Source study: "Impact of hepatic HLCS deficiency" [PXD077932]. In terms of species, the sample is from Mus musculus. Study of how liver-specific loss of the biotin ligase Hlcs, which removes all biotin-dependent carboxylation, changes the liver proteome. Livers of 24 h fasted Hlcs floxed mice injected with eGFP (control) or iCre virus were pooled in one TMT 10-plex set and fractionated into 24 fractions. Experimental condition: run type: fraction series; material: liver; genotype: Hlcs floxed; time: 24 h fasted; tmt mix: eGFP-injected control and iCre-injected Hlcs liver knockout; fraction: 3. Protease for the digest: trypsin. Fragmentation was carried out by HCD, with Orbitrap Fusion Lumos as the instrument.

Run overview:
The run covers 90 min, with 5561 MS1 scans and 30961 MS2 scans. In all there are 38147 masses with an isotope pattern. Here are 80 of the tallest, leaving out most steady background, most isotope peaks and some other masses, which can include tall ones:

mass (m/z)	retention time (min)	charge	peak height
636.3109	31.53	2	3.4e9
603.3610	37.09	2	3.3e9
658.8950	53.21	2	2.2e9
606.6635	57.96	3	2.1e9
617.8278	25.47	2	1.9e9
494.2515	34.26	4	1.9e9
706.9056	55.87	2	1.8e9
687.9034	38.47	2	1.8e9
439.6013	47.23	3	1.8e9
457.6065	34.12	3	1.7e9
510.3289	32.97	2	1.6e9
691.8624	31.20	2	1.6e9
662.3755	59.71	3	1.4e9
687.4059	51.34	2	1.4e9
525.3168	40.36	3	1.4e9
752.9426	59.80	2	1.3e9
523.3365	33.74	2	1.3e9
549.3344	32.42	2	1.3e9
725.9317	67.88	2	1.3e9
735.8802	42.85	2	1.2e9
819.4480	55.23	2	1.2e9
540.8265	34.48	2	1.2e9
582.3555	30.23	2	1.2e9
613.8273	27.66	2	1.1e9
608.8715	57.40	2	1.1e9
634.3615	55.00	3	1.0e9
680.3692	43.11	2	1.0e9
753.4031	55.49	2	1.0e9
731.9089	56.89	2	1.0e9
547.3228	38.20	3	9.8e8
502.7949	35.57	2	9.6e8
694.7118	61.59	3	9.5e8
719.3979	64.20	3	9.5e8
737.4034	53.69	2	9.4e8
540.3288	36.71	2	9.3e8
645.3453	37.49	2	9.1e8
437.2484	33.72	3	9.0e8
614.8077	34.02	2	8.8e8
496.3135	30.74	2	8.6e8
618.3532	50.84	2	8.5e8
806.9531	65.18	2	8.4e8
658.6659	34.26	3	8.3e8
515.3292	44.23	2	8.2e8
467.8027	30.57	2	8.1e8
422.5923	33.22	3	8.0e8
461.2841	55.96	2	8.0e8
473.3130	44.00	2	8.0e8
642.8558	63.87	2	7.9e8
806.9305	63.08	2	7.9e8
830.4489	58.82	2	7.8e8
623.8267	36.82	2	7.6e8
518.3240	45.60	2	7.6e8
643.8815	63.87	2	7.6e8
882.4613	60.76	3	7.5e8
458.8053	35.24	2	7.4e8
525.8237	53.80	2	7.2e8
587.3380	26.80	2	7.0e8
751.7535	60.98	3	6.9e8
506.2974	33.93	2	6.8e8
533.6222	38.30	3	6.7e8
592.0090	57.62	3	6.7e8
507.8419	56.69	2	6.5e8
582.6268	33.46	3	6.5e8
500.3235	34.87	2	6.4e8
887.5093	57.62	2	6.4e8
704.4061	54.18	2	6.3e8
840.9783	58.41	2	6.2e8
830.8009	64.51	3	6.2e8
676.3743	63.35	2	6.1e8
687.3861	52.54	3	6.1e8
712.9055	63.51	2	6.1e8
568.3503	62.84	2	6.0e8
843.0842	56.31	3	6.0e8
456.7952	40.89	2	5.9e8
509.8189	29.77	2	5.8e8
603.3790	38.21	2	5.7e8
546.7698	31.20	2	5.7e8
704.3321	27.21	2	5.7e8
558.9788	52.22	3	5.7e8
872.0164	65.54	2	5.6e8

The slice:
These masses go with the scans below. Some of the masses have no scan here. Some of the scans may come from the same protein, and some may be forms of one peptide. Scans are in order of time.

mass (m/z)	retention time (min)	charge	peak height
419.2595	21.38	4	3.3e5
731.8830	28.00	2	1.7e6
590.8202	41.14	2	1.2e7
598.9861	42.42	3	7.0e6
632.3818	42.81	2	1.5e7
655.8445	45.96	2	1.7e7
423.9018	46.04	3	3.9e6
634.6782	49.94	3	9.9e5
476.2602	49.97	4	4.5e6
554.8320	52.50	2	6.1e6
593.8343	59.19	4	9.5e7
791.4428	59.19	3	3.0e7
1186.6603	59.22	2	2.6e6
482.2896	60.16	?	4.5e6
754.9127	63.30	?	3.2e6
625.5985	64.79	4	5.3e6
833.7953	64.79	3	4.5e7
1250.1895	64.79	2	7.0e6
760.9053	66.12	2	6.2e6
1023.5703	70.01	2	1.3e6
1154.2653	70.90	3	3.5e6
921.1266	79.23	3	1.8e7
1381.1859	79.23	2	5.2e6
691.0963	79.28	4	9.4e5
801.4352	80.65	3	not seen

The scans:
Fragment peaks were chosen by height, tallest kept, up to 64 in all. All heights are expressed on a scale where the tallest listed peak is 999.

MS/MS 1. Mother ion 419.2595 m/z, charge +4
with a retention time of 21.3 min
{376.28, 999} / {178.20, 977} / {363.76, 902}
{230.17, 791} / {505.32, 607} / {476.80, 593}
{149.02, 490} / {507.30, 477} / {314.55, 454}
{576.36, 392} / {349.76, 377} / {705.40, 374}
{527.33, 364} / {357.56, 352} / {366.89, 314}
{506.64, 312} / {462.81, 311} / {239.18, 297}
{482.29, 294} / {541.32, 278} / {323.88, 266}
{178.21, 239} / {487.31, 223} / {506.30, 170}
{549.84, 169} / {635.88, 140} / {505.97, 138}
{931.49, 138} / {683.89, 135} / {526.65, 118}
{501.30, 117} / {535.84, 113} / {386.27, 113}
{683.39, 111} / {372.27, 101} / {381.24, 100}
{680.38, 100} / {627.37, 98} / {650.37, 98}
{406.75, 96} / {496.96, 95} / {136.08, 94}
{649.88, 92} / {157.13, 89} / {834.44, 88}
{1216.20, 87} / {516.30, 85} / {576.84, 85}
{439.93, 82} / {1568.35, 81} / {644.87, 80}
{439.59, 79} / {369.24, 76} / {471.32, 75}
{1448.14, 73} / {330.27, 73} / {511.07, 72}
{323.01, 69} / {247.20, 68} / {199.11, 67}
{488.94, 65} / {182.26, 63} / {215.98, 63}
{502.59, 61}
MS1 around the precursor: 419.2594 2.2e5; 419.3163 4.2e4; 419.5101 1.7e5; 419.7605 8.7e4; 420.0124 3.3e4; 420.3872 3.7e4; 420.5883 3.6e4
Potential peptides:
* (tmt)-RK(tmt)PEEAEK(tmt), probability 99%
What each peak is:
  376.28 y1
  505.32 y2
  576.36 y3
  705.40 y4
  834.44 y5
  931.49 y6
  386.27 b1
  372.27 b2^2
  323.88 b4^3
  549.84 b5^2
  366.89 b5^3
  649.88 b7^2
  487.31 y2-18
  363.76 b2-17^2
  476.80 b4-17^2
  541.32 b5-17^2
  576.84 b6-17^2
  230.17 cleaved tag
  650.37 b7^2+i

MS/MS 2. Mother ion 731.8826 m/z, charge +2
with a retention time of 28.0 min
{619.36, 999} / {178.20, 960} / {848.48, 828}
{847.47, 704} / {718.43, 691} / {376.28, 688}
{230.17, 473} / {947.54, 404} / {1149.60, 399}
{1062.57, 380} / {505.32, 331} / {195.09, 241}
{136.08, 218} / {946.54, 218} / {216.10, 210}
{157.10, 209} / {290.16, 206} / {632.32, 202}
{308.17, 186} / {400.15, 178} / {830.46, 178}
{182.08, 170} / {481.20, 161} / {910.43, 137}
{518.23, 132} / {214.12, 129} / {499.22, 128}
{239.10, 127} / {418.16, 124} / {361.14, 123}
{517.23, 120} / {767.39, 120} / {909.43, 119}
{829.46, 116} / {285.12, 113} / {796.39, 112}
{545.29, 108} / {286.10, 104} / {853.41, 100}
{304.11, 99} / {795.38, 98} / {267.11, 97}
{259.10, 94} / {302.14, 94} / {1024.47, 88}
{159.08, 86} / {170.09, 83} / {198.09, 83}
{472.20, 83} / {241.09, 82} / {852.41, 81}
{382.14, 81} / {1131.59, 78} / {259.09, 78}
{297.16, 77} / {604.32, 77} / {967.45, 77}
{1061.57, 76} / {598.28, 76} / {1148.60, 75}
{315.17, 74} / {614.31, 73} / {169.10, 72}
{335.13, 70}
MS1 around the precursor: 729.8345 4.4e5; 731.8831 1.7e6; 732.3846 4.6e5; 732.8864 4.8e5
Potential peptides:
* VGGTSDVEVNEK(tmt), probability 99%
What each peak is:
  376.28 y1
  505.32 y2
  619.36 y3
  718.43 y4
  847.47 y5
  946.54 y6
  1061.57 y7
  1148.60 y8
  157.10 b2
  214.12 b3
  315.17 b4
  517.23 b6
  829.46 y5-18
  297.16 b4-18
  499.22 b6-18
  598.28 b7-18
  198.09 int. GGT-18
  216.10 int. GGT
  286.10 int. TSD-18
  302.14 int. SDV
  304.11 int. TSD
  361.14 int. GTSD
  472.20 int. EVNE
  230.17 cleaved tag

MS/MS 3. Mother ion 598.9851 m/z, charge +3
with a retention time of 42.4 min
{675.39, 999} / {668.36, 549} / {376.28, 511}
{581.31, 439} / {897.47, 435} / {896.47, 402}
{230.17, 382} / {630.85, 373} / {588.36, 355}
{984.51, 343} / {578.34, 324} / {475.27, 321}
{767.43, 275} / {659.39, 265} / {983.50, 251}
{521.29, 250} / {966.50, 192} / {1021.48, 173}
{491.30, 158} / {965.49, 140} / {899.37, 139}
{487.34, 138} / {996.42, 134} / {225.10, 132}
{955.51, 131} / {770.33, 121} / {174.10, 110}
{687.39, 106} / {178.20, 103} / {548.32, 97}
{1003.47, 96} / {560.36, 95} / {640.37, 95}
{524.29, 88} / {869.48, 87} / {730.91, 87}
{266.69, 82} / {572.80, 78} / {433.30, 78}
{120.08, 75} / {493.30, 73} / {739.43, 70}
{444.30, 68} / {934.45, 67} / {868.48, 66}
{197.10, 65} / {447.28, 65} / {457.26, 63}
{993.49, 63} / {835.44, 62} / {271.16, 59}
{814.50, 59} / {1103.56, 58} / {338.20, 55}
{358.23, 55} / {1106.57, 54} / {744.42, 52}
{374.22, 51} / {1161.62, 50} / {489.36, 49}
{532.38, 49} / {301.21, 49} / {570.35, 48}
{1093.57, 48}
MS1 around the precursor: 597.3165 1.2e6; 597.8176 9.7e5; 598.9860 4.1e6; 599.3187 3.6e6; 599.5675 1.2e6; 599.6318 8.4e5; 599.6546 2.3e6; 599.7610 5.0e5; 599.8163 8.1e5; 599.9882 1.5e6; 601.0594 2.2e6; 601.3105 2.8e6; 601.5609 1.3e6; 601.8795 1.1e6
Potential peptides:
* (tmt)-AGYFVESHPSDK(tmt), probability 99%
What each peak is:
  376.28 y1
  491.30 y2
  578.34 y3
  675.39 y4
  338.20 y4^2
  301.21 b1
  358.23 b2
  521.29 b3
  668.36 b4
  767.43 b5
  896.47 b6
  983.50 b7
  965.49 b7-18
  493.30 a3
  640.37 a4
  739.43 a5
  868.48 a6
  955.51 a7
  120.08 Imm-F
  230.17 cleaved tag
  897.47 b6+i

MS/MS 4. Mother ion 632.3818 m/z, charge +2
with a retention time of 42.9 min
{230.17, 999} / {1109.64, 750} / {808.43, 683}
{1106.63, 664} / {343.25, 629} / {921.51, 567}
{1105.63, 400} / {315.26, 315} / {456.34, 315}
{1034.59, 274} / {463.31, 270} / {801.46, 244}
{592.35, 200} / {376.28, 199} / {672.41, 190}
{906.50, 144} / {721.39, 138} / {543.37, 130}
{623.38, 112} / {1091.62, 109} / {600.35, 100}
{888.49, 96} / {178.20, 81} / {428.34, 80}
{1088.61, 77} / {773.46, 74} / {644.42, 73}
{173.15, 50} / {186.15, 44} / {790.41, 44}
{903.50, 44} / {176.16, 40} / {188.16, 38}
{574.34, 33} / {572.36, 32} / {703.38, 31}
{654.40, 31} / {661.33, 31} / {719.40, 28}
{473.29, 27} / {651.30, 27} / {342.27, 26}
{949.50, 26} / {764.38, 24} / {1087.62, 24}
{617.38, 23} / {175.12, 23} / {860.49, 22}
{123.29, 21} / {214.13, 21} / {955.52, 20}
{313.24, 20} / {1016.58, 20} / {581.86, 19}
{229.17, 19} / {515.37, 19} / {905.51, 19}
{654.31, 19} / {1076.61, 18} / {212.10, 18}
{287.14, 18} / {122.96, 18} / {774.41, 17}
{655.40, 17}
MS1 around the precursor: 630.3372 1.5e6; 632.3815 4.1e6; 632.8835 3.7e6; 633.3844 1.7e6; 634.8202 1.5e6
Potential peptides:
* (tmt)-LISEESK(tmt), probability 95%
What each peak is:
  376.28 y1
  463.31 y2
  592.35 y3
  721.39 y4
  808.43 y5
  921.51 y6
  343.25 b1
  456.34 b2
  543.37 b3
  672.41 b4
  801.46 b5
  888.49 b6
  574.34 y3-18
  703.38 y4-18
  790.41 y5-18
  903.50 y6-18
  654.40 b4-18
  315.26 a1
  428.34 a2
  515.37 a3
  644.42 a4
  773.46 a5
  860.49 a6
  623.38 precursor-18^2
  230.17 cleaved tag

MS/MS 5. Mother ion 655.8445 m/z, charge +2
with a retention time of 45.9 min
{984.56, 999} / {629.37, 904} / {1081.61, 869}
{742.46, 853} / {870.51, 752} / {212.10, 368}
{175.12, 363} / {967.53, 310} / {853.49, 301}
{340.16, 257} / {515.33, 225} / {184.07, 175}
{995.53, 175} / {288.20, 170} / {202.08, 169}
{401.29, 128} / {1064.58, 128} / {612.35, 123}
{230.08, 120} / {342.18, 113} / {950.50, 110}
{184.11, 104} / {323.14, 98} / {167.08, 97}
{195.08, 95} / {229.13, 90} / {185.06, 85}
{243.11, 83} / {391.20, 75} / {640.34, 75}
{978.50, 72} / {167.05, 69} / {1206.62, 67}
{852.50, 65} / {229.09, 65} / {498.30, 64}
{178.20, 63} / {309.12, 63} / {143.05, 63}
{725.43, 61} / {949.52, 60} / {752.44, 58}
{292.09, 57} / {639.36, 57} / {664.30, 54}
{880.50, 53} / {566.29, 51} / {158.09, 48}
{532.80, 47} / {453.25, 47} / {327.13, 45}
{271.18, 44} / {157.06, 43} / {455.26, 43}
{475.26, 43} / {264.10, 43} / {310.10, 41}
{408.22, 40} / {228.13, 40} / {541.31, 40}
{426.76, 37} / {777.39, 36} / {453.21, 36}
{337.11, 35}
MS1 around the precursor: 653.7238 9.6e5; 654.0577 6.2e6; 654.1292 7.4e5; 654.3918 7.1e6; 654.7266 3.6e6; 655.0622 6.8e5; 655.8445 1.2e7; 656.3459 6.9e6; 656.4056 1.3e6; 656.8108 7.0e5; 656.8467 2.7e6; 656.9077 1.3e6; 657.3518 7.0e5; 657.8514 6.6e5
Potential peptides:
* NDPNQLNNLIR, probability 99%
What each peak is:
  175.12 y1
  288.20 y2
  401.29 y3
  515.33 y4
  629.37 y5
  742.46 y6
  870.51 y7
  984.56 y8
  1081.61 y9
  541.31 y9^2
  230.08 b2
  327.13 b3
  158.09 y1-17
  271.18 y2-17
  498.30 y4-17
  612.35 y5-17
  725.43 y6-17
  853.49 y7-17
  967.53 y8-17
  1064.58 y9-17
  532.80 y9-17^2
  309.12 b3-18
  310.10 b3-17
  664.30 b6-18
  202.08 a2
  184.11 int. PN-28
  212.10 int. PN
  228.13 int. LN
  229.09 int. NN
  243.11 int. NQ
  340.16 int. PNQ
  342.18 int. LNN
  453.25 int. PNQL
  455.26 int. LNNL

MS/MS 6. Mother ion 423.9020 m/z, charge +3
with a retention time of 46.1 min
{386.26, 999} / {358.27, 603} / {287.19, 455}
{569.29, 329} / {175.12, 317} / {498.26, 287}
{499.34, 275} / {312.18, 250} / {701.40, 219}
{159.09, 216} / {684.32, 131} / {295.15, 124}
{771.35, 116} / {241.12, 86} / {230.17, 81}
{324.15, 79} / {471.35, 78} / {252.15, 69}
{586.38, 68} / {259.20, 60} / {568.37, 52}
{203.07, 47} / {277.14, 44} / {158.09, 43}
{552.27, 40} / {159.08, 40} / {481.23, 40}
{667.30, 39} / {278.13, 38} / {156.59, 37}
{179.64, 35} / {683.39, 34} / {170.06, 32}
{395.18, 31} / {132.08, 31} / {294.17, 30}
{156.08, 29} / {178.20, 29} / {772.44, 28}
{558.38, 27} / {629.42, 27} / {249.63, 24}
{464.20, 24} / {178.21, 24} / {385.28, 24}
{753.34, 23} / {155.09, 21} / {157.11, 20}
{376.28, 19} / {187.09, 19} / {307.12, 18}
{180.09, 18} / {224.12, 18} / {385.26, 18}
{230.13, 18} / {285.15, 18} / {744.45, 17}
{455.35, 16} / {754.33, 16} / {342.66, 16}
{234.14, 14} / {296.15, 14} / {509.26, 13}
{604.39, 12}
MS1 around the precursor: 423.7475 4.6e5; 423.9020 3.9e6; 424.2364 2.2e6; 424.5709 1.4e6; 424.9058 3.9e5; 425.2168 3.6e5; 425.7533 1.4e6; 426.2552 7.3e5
Potential peptides:
* (tmt)-GVLSN(deam)AWHR, probability 99%
What each peak is:
  175.12 y1
  312.18 y2
  156.59 y2^2
  498.26 y3
  249.63 y3^2
  569.29 y4
  285.15 y4^2
  684.32 y5
  342.66 y5^2
  771.35 y6
  287.19 b1
  386.26 b2
  499.34 b3
  586.38 b4
  701.40 b5
  772.44 b6
  157.11 y1-18
  158.09 y1-17
  294.17 y2-18
  295.15 y2-17
  481.23 y3-17
  241.12 y3-17^2
  552.27 y4-17
  667.30 y5-17
  753.34 y6-18
  754.33 y6-17
  568.37 b4-18
  683.39 b5-18
  259.20 a1
  358.27 a2
  471.35 a3
  558.38 a4
  744.45 a6
  203.07 int. SN(deam)
  296.15 int. WH-28
  324.15 int. WH
  395.18 int. AWH
  159.09 Imm-W
  230.17 cleaved tag

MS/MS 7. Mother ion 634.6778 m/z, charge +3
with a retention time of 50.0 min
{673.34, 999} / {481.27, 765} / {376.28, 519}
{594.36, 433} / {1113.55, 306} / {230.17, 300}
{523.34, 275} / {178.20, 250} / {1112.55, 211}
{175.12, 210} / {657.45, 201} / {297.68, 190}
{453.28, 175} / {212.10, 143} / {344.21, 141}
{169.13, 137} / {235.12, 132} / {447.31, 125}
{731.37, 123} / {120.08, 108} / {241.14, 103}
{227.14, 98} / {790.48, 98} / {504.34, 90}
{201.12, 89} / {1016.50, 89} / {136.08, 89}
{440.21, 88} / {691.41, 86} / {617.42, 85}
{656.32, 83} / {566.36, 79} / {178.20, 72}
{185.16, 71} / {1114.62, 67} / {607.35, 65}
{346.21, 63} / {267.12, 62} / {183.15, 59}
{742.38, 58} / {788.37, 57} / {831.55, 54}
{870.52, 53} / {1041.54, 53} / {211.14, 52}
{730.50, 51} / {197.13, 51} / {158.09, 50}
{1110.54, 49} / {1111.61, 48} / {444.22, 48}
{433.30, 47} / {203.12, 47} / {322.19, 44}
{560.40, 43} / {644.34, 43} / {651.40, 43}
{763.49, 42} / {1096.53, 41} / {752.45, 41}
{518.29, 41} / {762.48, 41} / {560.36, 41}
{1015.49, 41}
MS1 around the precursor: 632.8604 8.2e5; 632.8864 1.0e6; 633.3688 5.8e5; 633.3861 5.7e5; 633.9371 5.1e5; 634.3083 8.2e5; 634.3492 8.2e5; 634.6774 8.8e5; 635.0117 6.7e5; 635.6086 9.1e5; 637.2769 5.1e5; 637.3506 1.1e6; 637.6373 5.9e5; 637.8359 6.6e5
Potential peptides:
* (tmt)-NHLPVPNLDPHTYR, probability 99%
What each peak is:
  175.12 y1
  673.34 y5
  788.37 y6
  1015.49 y8
  1112.55 y9
  344.21 b1
  481.27 b2
  241.14 b2^2
  594.36 b3
  297.68 b3^2
  691.41 b4
  346.21 b4^2
  790.48 b5
  158.09 y1-17
  656.32 y5-17
  453.28 a2
  566.36 a3
  762.48 a5
  169.13 int. PV-28
  183.15 int. LP-28
  197.13 int. PV
  211.14 int. LP
  212.10 int. PN
  235.12 int. PH
  440.21 int. PNLD
  136.08 Imm-Y
  230.17 cleaved tag

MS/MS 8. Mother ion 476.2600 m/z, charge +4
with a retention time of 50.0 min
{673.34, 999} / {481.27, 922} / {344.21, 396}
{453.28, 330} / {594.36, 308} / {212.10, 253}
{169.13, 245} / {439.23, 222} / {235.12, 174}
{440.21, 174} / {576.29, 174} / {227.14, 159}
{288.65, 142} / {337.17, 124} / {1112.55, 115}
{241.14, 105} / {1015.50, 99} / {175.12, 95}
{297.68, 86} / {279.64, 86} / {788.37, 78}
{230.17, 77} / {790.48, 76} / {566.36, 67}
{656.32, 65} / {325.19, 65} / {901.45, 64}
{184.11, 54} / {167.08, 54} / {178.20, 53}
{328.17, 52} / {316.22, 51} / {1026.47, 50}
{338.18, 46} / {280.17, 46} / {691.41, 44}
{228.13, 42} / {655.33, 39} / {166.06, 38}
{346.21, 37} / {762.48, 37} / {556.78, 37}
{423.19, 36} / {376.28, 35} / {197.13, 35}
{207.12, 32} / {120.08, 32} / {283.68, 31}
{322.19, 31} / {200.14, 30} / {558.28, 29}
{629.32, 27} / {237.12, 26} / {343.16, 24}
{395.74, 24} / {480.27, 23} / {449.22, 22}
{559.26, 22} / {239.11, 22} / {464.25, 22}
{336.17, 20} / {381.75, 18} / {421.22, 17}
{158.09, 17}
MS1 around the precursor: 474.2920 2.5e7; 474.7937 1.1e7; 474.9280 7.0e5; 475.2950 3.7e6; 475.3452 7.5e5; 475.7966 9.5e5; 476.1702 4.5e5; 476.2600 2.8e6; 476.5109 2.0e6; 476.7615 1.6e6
The same neutral mass as scan 7, in a different charge state and at about the same time. Shared peaks include that scan's b4, b4^2, b5, y1, y5, y6, y8 and y9.
Potential peptides:
* (tmt)-NHLPVPNLDPHTYR, probability 99%
What each peak is:
  175.12 y1
  338.18 y2
  439.23 y3
  576.29 y4
  288.65 y4^2
  673.34 y5
  337.17 y5^2
  788.37 y6
  901.45 y7
  1015.50 y8
  1112.55 y9
  556.78 y9^2
  344.21 b1
  481.27 b2
  241.14 b2^2
  594.36 b3
  297.68 b3^2
  691.41 b4
  346.21 b4^2
  790.48 b5
  395.74 b5^2
  158.09 y1-17
  421.22 y3-18
  558.28 y4-18
  559.26 y4-17
  279.64 y4-18^2
  655.33 y5-18
  656.32 y5-17
  328.17 y5-18^2
  464.25 b2-17
  316.22 a1
  453.28 a2
  566.36 a3
  762.48 a5
  169.13 int. PV-28
  184.11 int. PN-28
  197.13 int. PV
  200.14 int. NL-28
  207.12 int. PH-28
  212.10 int. PN
  228.13 int. NL
  235.12 int. PH
  239.11 int. HT
  325.19 int. PNL
  336.17 int. PHT
  343.16 int. NLD
  440.21 int. PNLD
  230.17 cleaved tag

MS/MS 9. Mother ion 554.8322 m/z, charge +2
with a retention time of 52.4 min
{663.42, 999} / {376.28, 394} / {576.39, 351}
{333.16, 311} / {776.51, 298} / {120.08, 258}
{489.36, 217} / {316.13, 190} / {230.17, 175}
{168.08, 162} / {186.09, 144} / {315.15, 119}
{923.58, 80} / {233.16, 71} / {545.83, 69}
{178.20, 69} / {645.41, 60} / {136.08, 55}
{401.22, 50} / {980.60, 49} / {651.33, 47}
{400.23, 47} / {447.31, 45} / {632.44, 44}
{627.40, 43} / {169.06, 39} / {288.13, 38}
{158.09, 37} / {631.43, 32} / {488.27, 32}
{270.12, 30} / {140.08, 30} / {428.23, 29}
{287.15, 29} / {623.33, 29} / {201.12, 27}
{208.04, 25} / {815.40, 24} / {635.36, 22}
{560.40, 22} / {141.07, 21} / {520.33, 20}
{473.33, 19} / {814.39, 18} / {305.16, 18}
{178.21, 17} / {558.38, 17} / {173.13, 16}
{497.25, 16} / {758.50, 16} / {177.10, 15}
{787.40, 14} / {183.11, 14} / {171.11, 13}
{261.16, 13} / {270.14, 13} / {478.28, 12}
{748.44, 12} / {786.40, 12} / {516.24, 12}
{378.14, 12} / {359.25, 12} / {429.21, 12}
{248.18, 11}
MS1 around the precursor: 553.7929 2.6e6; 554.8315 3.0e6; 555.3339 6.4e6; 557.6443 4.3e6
Potential peptides:
* QGFISSLK(tmt), probability 99%
What each peak is:
  376.28 y1
  489.36 y2
  576.39 y3
  663.42 y4
  776.51 y5
  923.58 y6
  980.60 y7
  186.09 b2
  333.16 b3
  359.25 y1-17
  558.38 y3-18
  645.41 y4-18
  758.50 y5-18
  168.08 b2-18
  169.06 b2-17
  315.15 b3-18
  316.13 b3-17
  428.23 b4-18
  429.21 b4-17
  516.24 b5-17
  158.09 a2
  305.16 a3
  545.83 precursor-18^2
  173.13 int. IS-28
  183.11 int. IS-18
  201.12 int. IS
  233.16 int. FI-28
  261.16 int. FI
  120.08 Imm-F
  230.17 cleaved tag

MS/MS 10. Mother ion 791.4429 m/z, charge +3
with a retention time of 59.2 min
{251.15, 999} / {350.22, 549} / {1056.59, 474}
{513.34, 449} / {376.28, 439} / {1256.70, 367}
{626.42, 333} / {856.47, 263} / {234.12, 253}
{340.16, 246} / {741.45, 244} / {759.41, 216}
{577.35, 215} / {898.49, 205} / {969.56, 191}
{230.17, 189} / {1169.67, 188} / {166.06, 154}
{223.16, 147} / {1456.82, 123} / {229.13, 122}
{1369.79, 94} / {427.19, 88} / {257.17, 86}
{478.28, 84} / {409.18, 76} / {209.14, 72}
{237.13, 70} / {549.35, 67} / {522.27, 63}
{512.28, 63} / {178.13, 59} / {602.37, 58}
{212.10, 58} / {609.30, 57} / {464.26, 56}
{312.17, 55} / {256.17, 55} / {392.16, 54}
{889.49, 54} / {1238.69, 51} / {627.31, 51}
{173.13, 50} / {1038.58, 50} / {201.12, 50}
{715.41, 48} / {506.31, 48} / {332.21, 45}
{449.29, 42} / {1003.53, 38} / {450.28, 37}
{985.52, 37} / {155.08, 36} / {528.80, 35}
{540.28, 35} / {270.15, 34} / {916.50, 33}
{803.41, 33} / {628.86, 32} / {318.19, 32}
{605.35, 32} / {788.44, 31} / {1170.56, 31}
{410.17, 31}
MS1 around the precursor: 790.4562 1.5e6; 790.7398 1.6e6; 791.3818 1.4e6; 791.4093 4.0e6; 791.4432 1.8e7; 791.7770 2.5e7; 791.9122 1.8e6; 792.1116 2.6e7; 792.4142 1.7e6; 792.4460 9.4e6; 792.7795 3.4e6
Potential peptides:
* LHVVGAPGGQSLSLSLDDLHK(tmt), probability 99%
What each peak is:
  376.28 y1
  513.34 y2
  257.17 y2^2
  626.42 y3
  741.45 y4
  856.47 y5
  969.56 y6
  1056.59 y7
  528.80 y7^2
  1169.67 y8
  1256.70 y9
  628.86 y9^2
  1369.79 y10
  1456.82 y11
  898.49 y15^2
  251.15 b2
  350.22 b3
  449.29 b4
  506.31 b5
  577.35 b6
  788.44 b9
  916.50 b10
  1003.53 b11
  1038.58 y7-18
  1238.69 y9-18
  889.49 y15-18^2
  332.21 b3-18
  985.52 b11-18
  223.16 a2
  549.35 a6
  155.08 int. PG
  173.13 int. SL-28
  201.12 int. SL
  209.14 int. HV-28
  212.10 int. PGG
  237.13 int. HV
  256.17 int. VVG
  340.16 int. PGGQ
  427.19 int. PGGQS
  540.28 int. PGGQSL
  230.17 cleaved tag

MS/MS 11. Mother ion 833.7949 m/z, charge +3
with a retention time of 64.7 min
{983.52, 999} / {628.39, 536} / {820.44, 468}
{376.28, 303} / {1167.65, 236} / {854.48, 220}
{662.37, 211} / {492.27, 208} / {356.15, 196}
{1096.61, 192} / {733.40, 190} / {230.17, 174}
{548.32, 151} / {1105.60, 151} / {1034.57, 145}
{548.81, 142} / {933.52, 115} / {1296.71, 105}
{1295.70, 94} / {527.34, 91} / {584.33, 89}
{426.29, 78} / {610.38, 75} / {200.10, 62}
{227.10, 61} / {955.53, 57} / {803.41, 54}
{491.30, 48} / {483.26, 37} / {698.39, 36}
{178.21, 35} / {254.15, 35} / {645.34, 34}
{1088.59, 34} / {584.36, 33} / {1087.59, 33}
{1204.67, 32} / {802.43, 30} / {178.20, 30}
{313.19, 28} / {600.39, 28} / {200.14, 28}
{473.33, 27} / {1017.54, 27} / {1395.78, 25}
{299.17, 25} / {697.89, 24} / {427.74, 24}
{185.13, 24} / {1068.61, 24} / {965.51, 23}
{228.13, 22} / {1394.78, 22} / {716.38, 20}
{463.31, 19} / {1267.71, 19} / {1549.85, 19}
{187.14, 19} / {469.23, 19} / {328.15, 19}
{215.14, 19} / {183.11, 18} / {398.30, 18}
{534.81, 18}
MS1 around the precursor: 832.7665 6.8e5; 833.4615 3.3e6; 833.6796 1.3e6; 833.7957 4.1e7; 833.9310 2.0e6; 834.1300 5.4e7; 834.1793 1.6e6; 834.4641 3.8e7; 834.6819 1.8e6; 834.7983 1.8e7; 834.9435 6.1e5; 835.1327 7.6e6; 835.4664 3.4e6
Potential peptides:
* (tmt)-PVTTPEEIAQVATISANGDK(tmt), probability 99%
What each peak is:
  376.28 y1
  491.30 y2
  548.32 y3
  662.37 y4
  733.40 y5
  820.44 y6
  933.52 y7
  1034.57 y8
  1105.60 y9
  1204.67 y10
  426.29 b2
  527.34 b3
  628.39 b4
  854.48 b6
  983.52 b7
  1096.61 b8
  1167.65 b9
  1295.70 b10
  1394.78 b11
  645.34 y4-17
  716.38 y5-17
  802.43 y6-18
  803.41 y6-17
  1017.54 y8-17
  1087.59 y9-18
  1088.59 y9-17
  610.38 b4-18
  965.51 b7-18
  398.30 a2
  600.39 a4
  955.53 a7
  1068.61 a8
  1267.71 a10
  185.13 int. IA
  187.14 int. TI-28
  200.10 int. AQ
  200.14 int. QV-28
  215.14 int. TI
  227.10 int. PE
  228.13 int. QV
  299.17 int. AQV
  313.19 int. IAQ
  328.15 int. TPE
  356.15 int. PEE
  469.23 int. PEEI
  230.17 cleaved tag
  1296.71 b10+i
  1395.78 b11+i

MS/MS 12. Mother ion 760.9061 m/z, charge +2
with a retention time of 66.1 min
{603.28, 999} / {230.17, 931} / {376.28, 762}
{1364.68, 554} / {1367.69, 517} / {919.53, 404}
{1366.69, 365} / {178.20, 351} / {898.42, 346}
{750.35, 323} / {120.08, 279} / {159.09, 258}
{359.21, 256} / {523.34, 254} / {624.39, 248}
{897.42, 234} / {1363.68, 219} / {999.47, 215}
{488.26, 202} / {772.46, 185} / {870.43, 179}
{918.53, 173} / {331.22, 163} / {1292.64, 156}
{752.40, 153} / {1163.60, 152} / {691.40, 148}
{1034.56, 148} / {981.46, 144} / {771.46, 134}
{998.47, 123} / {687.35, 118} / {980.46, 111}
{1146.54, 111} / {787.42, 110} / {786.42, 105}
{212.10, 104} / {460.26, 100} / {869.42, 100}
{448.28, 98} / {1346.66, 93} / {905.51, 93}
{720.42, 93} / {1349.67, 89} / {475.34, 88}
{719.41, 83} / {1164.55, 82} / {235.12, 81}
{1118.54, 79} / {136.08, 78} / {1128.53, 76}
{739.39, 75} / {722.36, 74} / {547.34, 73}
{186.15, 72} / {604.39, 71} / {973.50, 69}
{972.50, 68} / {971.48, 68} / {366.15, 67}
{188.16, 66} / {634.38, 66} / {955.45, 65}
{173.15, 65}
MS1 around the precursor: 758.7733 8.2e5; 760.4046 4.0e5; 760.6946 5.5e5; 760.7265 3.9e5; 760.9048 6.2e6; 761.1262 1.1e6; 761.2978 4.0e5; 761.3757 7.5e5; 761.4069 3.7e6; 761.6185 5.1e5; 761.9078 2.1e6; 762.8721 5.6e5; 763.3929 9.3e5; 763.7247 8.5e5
Potential peptides:
* (tmt)-EEDFFTFK(tmt), probability 99%
What each peak is:
  376.28 y1
  523.34 y2
  624.39 y3
  771.46 y4
  918.53 y5
  359.21 b1
  488.26 b2
  603.28 b3
  750.35 b4
  897.42 b5
  998.47 b6
  980.46 b6-18
  331.22 a1
  460.26 a2
  722.36 a4
  869.42 a5
  120.08 Imm-F
  230.17 cleaved tag

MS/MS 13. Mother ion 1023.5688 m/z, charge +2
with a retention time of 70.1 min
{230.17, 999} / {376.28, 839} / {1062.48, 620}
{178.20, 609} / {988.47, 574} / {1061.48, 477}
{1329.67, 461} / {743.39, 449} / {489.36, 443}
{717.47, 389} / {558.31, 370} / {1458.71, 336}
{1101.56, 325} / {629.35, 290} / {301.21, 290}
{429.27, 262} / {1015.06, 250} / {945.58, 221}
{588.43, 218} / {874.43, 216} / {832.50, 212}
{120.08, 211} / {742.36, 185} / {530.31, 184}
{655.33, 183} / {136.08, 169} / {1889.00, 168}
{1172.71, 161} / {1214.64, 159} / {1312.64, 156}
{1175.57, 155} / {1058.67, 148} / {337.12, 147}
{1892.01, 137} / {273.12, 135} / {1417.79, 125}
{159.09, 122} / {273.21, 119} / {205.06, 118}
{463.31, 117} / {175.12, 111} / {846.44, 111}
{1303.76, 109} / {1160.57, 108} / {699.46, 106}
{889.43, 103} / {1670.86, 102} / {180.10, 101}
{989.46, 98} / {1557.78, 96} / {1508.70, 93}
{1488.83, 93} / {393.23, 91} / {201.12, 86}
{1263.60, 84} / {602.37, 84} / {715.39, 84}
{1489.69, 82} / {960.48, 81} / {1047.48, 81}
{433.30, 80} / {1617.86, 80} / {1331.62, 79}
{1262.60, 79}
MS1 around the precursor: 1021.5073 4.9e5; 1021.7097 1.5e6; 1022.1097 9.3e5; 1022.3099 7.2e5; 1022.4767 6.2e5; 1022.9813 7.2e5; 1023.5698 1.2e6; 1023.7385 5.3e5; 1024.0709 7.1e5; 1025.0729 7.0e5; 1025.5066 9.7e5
Potential peptides:
* (tmt)-AQEANMNLLDEVLK(tmt), probability 99%
What each peak is:
  376.28 y1
  489.36 y2
  588.43 y3
  717.47 y4
  832.50 y5
  945.58 y6
  1058.67 y7
  1172.71 y8
  1303.76 y9
  1417.79 y10
  1488.83 y11
  1617.86 y12
  301.21 b1
  429.27 b2
  558.31 b3
  629.35 b4
  743.39 b5
  874.43 b6
  988.47 b7
  1101.56 b8
  1214.64 b9
  1329.67 b10
  1458.71 b11
  1557.78 b12
  1670.86 b13
  699.46 y4-18
  1312.64 b10-17
  273.21 a1
  530.31 a3
  715.39 a5
  846.44 a6
  960.48 a7
  1015.06 precursor-17^2
  230.17 cleaved tag

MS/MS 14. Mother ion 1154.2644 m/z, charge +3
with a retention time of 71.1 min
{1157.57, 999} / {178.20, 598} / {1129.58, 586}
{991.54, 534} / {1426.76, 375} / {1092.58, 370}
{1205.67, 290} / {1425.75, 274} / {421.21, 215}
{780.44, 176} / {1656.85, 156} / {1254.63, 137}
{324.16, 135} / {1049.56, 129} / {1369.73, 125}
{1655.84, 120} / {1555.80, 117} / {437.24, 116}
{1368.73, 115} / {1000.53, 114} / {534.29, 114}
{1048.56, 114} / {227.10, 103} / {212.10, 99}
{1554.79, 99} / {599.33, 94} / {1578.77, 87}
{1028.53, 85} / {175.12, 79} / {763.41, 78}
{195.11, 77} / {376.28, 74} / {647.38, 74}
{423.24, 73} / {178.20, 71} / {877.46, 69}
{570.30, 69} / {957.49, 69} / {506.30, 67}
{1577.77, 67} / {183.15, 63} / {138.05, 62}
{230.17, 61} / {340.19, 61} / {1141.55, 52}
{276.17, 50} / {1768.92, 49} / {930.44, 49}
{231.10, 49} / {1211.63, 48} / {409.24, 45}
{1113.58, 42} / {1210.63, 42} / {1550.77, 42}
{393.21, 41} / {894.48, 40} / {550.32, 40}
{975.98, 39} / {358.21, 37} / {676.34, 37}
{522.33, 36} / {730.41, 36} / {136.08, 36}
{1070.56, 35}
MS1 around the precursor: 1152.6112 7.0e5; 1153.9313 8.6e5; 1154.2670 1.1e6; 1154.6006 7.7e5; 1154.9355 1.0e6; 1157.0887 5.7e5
Potential peptides:
* (tmt)-SQRPFNAEPPPELLTEGYITPNPIFFTR, probability 90%
What each peak is:
  175.12 y1
  276.17 y2
  423.24 y3
  570.30 y4
  780.44 y6
  894.48 y7
  991.54 y8
  1092.58 y9
  1205.67 y10
  1368.73 y11
  1425.75 y12
  1554.79 y13
  1655.84 y14
  1768.92 y15
  763.41 y6-17
  877.46 y7-17
  324.16 int. EPP
  340.19 int. PEL
  358.21 int. PIF
  421.21 int. EPPP
  437.24 int. PPEL
  534.29 int. PPPEL
  550.32 int. PPELL
  647.38 int. PPPELL
  136.08 Imm-Y
  230.17 cleaved tag
  1369.73 y11+i
  1426.76 y12+i
  1555.80 y13+i
  1656.85 y14+i

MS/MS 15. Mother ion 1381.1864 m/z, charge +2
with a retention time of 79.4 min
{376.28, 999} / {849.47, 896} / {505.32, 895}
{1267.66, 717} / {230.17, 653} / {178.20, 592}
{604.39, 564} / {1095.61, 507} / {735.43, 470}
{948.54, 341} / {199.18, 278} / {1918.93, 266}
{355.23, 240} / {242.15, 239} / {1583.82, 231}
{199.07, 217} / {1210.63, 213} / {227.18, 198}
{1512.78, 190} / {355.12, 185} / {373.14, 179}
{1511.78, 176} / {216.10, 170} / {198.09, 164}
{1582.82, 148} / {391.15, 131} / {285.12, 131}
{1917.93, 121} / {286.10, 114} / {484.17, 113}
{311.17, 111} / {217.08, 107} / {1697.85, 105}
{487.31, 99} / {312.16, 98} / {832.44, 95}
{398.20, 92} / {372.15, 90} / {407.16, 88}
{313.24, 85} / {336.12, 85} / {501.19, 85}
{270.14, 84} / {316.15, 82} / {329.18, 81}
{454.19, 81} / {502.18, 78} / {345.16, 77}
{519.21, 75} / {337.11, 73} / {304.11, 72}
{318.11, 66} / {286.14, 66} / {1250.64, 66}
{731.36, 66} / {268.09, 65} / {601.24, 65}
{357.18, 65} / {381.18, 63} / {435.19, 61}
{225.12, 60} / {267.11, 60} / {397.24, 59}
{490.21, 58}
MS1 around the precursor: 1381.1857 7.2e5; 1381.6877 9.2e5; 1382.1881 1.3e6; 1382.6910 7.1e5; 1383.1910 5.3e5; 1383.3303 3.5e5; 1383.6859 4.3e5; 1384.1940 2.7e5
Potential peptides:
* ILQSSSEVGYDAMLGDFVNMVEK(tmt), probability 99%
What each peak is:
  376.28 y1
  505.32 y2
  604.39 y3
  735.43 y4
  849.47 y5
  948.54 y6
  1095.61 y7
  1210.63 y8
  1267.66 y9
  1511.78 y11
  1582.82 y12
  1697.85 y13
  1917.93 y15
  227.18 b2
  355.23 b3
  487.31 y2-18
  832.44 y5-17
  1250.64 y9-17
  199.18 a2
  198.09 int. QS-18
  199.07 int. SE-18
  216.10 int. QS
  217.08 int. SE
  242.15 int. LQ
  286.10 int. SSE-18
  286.14 int. EVG
  304.11 int. SSE
  311.17 int. LQS-18
  316.15 int. SEV
  318.11 int. DAM
  329.18 int. LQS
  336.12 int. GYD
  345.16 int. VNM
  391.15 int. SSSE
  407.16 int. GYDA
  435.19 int. VGYD
  230.17 cleaved tag
  1512.78 y11+i
  1583.82 y12+i
  1918.93 y15+i

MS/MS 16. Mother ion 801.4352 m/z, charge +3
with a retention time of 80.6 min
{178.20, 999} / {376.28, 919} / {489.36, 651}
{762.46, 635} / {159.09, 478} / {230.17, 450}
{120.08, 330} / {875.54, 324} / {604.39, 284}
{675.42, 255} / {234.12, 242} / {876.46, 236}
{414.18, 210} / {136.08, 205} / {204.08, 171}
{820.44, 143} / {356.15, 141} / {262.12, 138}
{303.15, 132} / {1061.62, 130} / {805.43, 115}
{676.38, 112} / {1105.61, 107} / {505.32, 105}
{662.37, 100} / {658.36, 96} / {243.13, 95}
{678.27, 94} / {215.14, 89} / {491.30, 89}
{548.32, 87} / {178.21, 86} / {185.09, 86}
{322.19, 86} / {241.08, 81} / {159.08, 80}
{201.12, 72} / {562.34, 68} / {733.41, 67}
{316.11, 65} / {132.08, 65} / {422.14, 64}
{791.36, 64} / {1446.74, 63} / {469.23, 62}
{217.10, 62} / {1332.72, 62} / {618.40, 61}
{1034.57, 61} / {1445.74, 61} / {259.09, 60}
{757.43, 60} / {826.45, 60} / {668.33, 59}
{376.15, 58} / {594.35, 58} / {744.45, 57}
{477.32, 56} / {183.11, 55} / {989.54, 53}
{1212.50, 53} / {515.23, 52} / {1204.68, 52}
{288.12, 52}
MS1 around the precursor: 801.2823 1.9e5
Compared with scan 11, the neutral mass is about 97.08 Da lighter. Shared peaks include that scan's y2, y3, y4, y5, y6, y8, y9 and y10.
Potential peptides:
* (tmt)-VTTPEEIAQVATISANGDK(tmt), probability 90%
What each peak is:
  376.28 y1
  491.30 y2
  548.32 y3
  662.37 y4
  733.41 y5
  820.44 y6
  1034.57 y8
  1105.61 y9
  1204.68 y10
  757.43 b5
  658.36 y11-17^2
  230.17 cleaved tag

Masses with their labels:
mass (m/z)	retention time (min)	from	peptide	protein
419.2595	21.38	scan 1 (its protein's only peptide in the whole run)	(tmt)-RK(tmt)PEEAEK(tmt)	Jmjd1c (rests on one peptide)
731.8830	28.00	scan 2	VGGTSDVEVNEK(tmt)	Hspd1
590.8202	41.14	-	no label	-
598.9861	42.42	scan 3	(tmt)-AGYFVESHPSDK(tmt)	Cmah
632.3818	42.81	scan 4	(tmt)-LISEESK(tmt)	Sec23ip (or a close relative)
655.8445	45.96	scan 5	NDPNQLNNLIR	Cmah
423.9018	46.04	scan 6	(tmt)-GVLSN(deam)AWHR	Suox
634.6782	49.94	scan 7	(tmt)-NHLPVPNLDPHTYR	Suox
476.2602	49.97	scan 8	(tmt)-NHLPVPNLDPHTYR	Suox
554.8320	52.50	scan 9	QGFISSLK(tmt)	Sec23ip
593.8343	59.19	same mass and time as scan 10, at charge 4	LHVVGAPGGQSLSLSLDDLHK(tmt)	Suox
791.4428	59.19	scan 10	LHVVGAPGGQSLSLSLDDLHK(tmt)	Suox
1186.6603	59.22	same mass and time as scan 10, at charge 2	LHVVGAPGGQSLSLSLDDLHK(tmt)	Suox
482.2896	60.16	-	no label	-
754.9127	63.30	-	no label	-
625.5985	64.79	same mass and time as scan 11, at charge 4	(tmt)-PVTTPEEIAQVATISANGDK(tmt)	Hspd1
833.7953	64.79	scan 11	(tmt)-PVTTPEEIAQVATISANGDK(tmt)	Hspd1
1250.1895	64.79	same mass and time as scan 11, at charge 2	(tmt)-PVTTPEEIAQVATISANGDK(tmt)	Hspd1
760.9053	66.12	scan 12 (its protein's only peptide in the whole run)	(tmt)-EEDFFTFK(tmt)	Ugt1a5 (rests on one peptide)
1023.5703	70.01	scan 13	(tmt)-AQEANMNLLDEVLK(tmt)	Aass
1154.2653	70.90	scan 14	(tmt)-SQRPFNAEPPPELLTEGYITPNPIFFTR	Suox
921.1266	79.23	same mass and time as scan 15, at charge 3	ILQSSSEVGYDAMLGDFVNMVEK(tmt)	Hspd1
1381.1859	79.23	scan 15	ILQSSSEVGYDAMLGDFVNMVEK(tmt)	Hspd1
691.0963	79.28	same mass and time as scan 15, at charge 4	ILQSSSEVGYDAMLGDFVNMVEK(tmt)	Hspd1
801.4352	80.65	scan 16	(tmt)-VTTPEEIAQVATISANGDK(tmt)	Hspd1

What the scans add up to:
- Scans 2, 11, 15 and 16: 4 peptides of 60 kDa heat shock protein, mitochondrial (Hspd1, P63038). These scans cover residues 161-180, 406-417 and 494-516 of its 573 residues.
- Scans 3 and 5: 2 peptides of Cytidine monophosphate-N-acetylneuraminic acid hydroxylase (Cmah, Q61419). These scans cover residues 359-370 and 379-389 of its 577 residues.
- Scans 4 and 9: 2 peptides of SEC23-interacting protein (Sec23ip, Q6NZC7). These scans cover residues 620-626 and 870-877 of its 998 residues. 1 of the peptides could also come from a close relative.
- Scans 6, 7, 8, 10 and 14: 4 peptides of Sulfite oxidase, mitochondrial (Suox, Q8R086). These scans cover residues 191-253 and 531-539 of its 546 residues.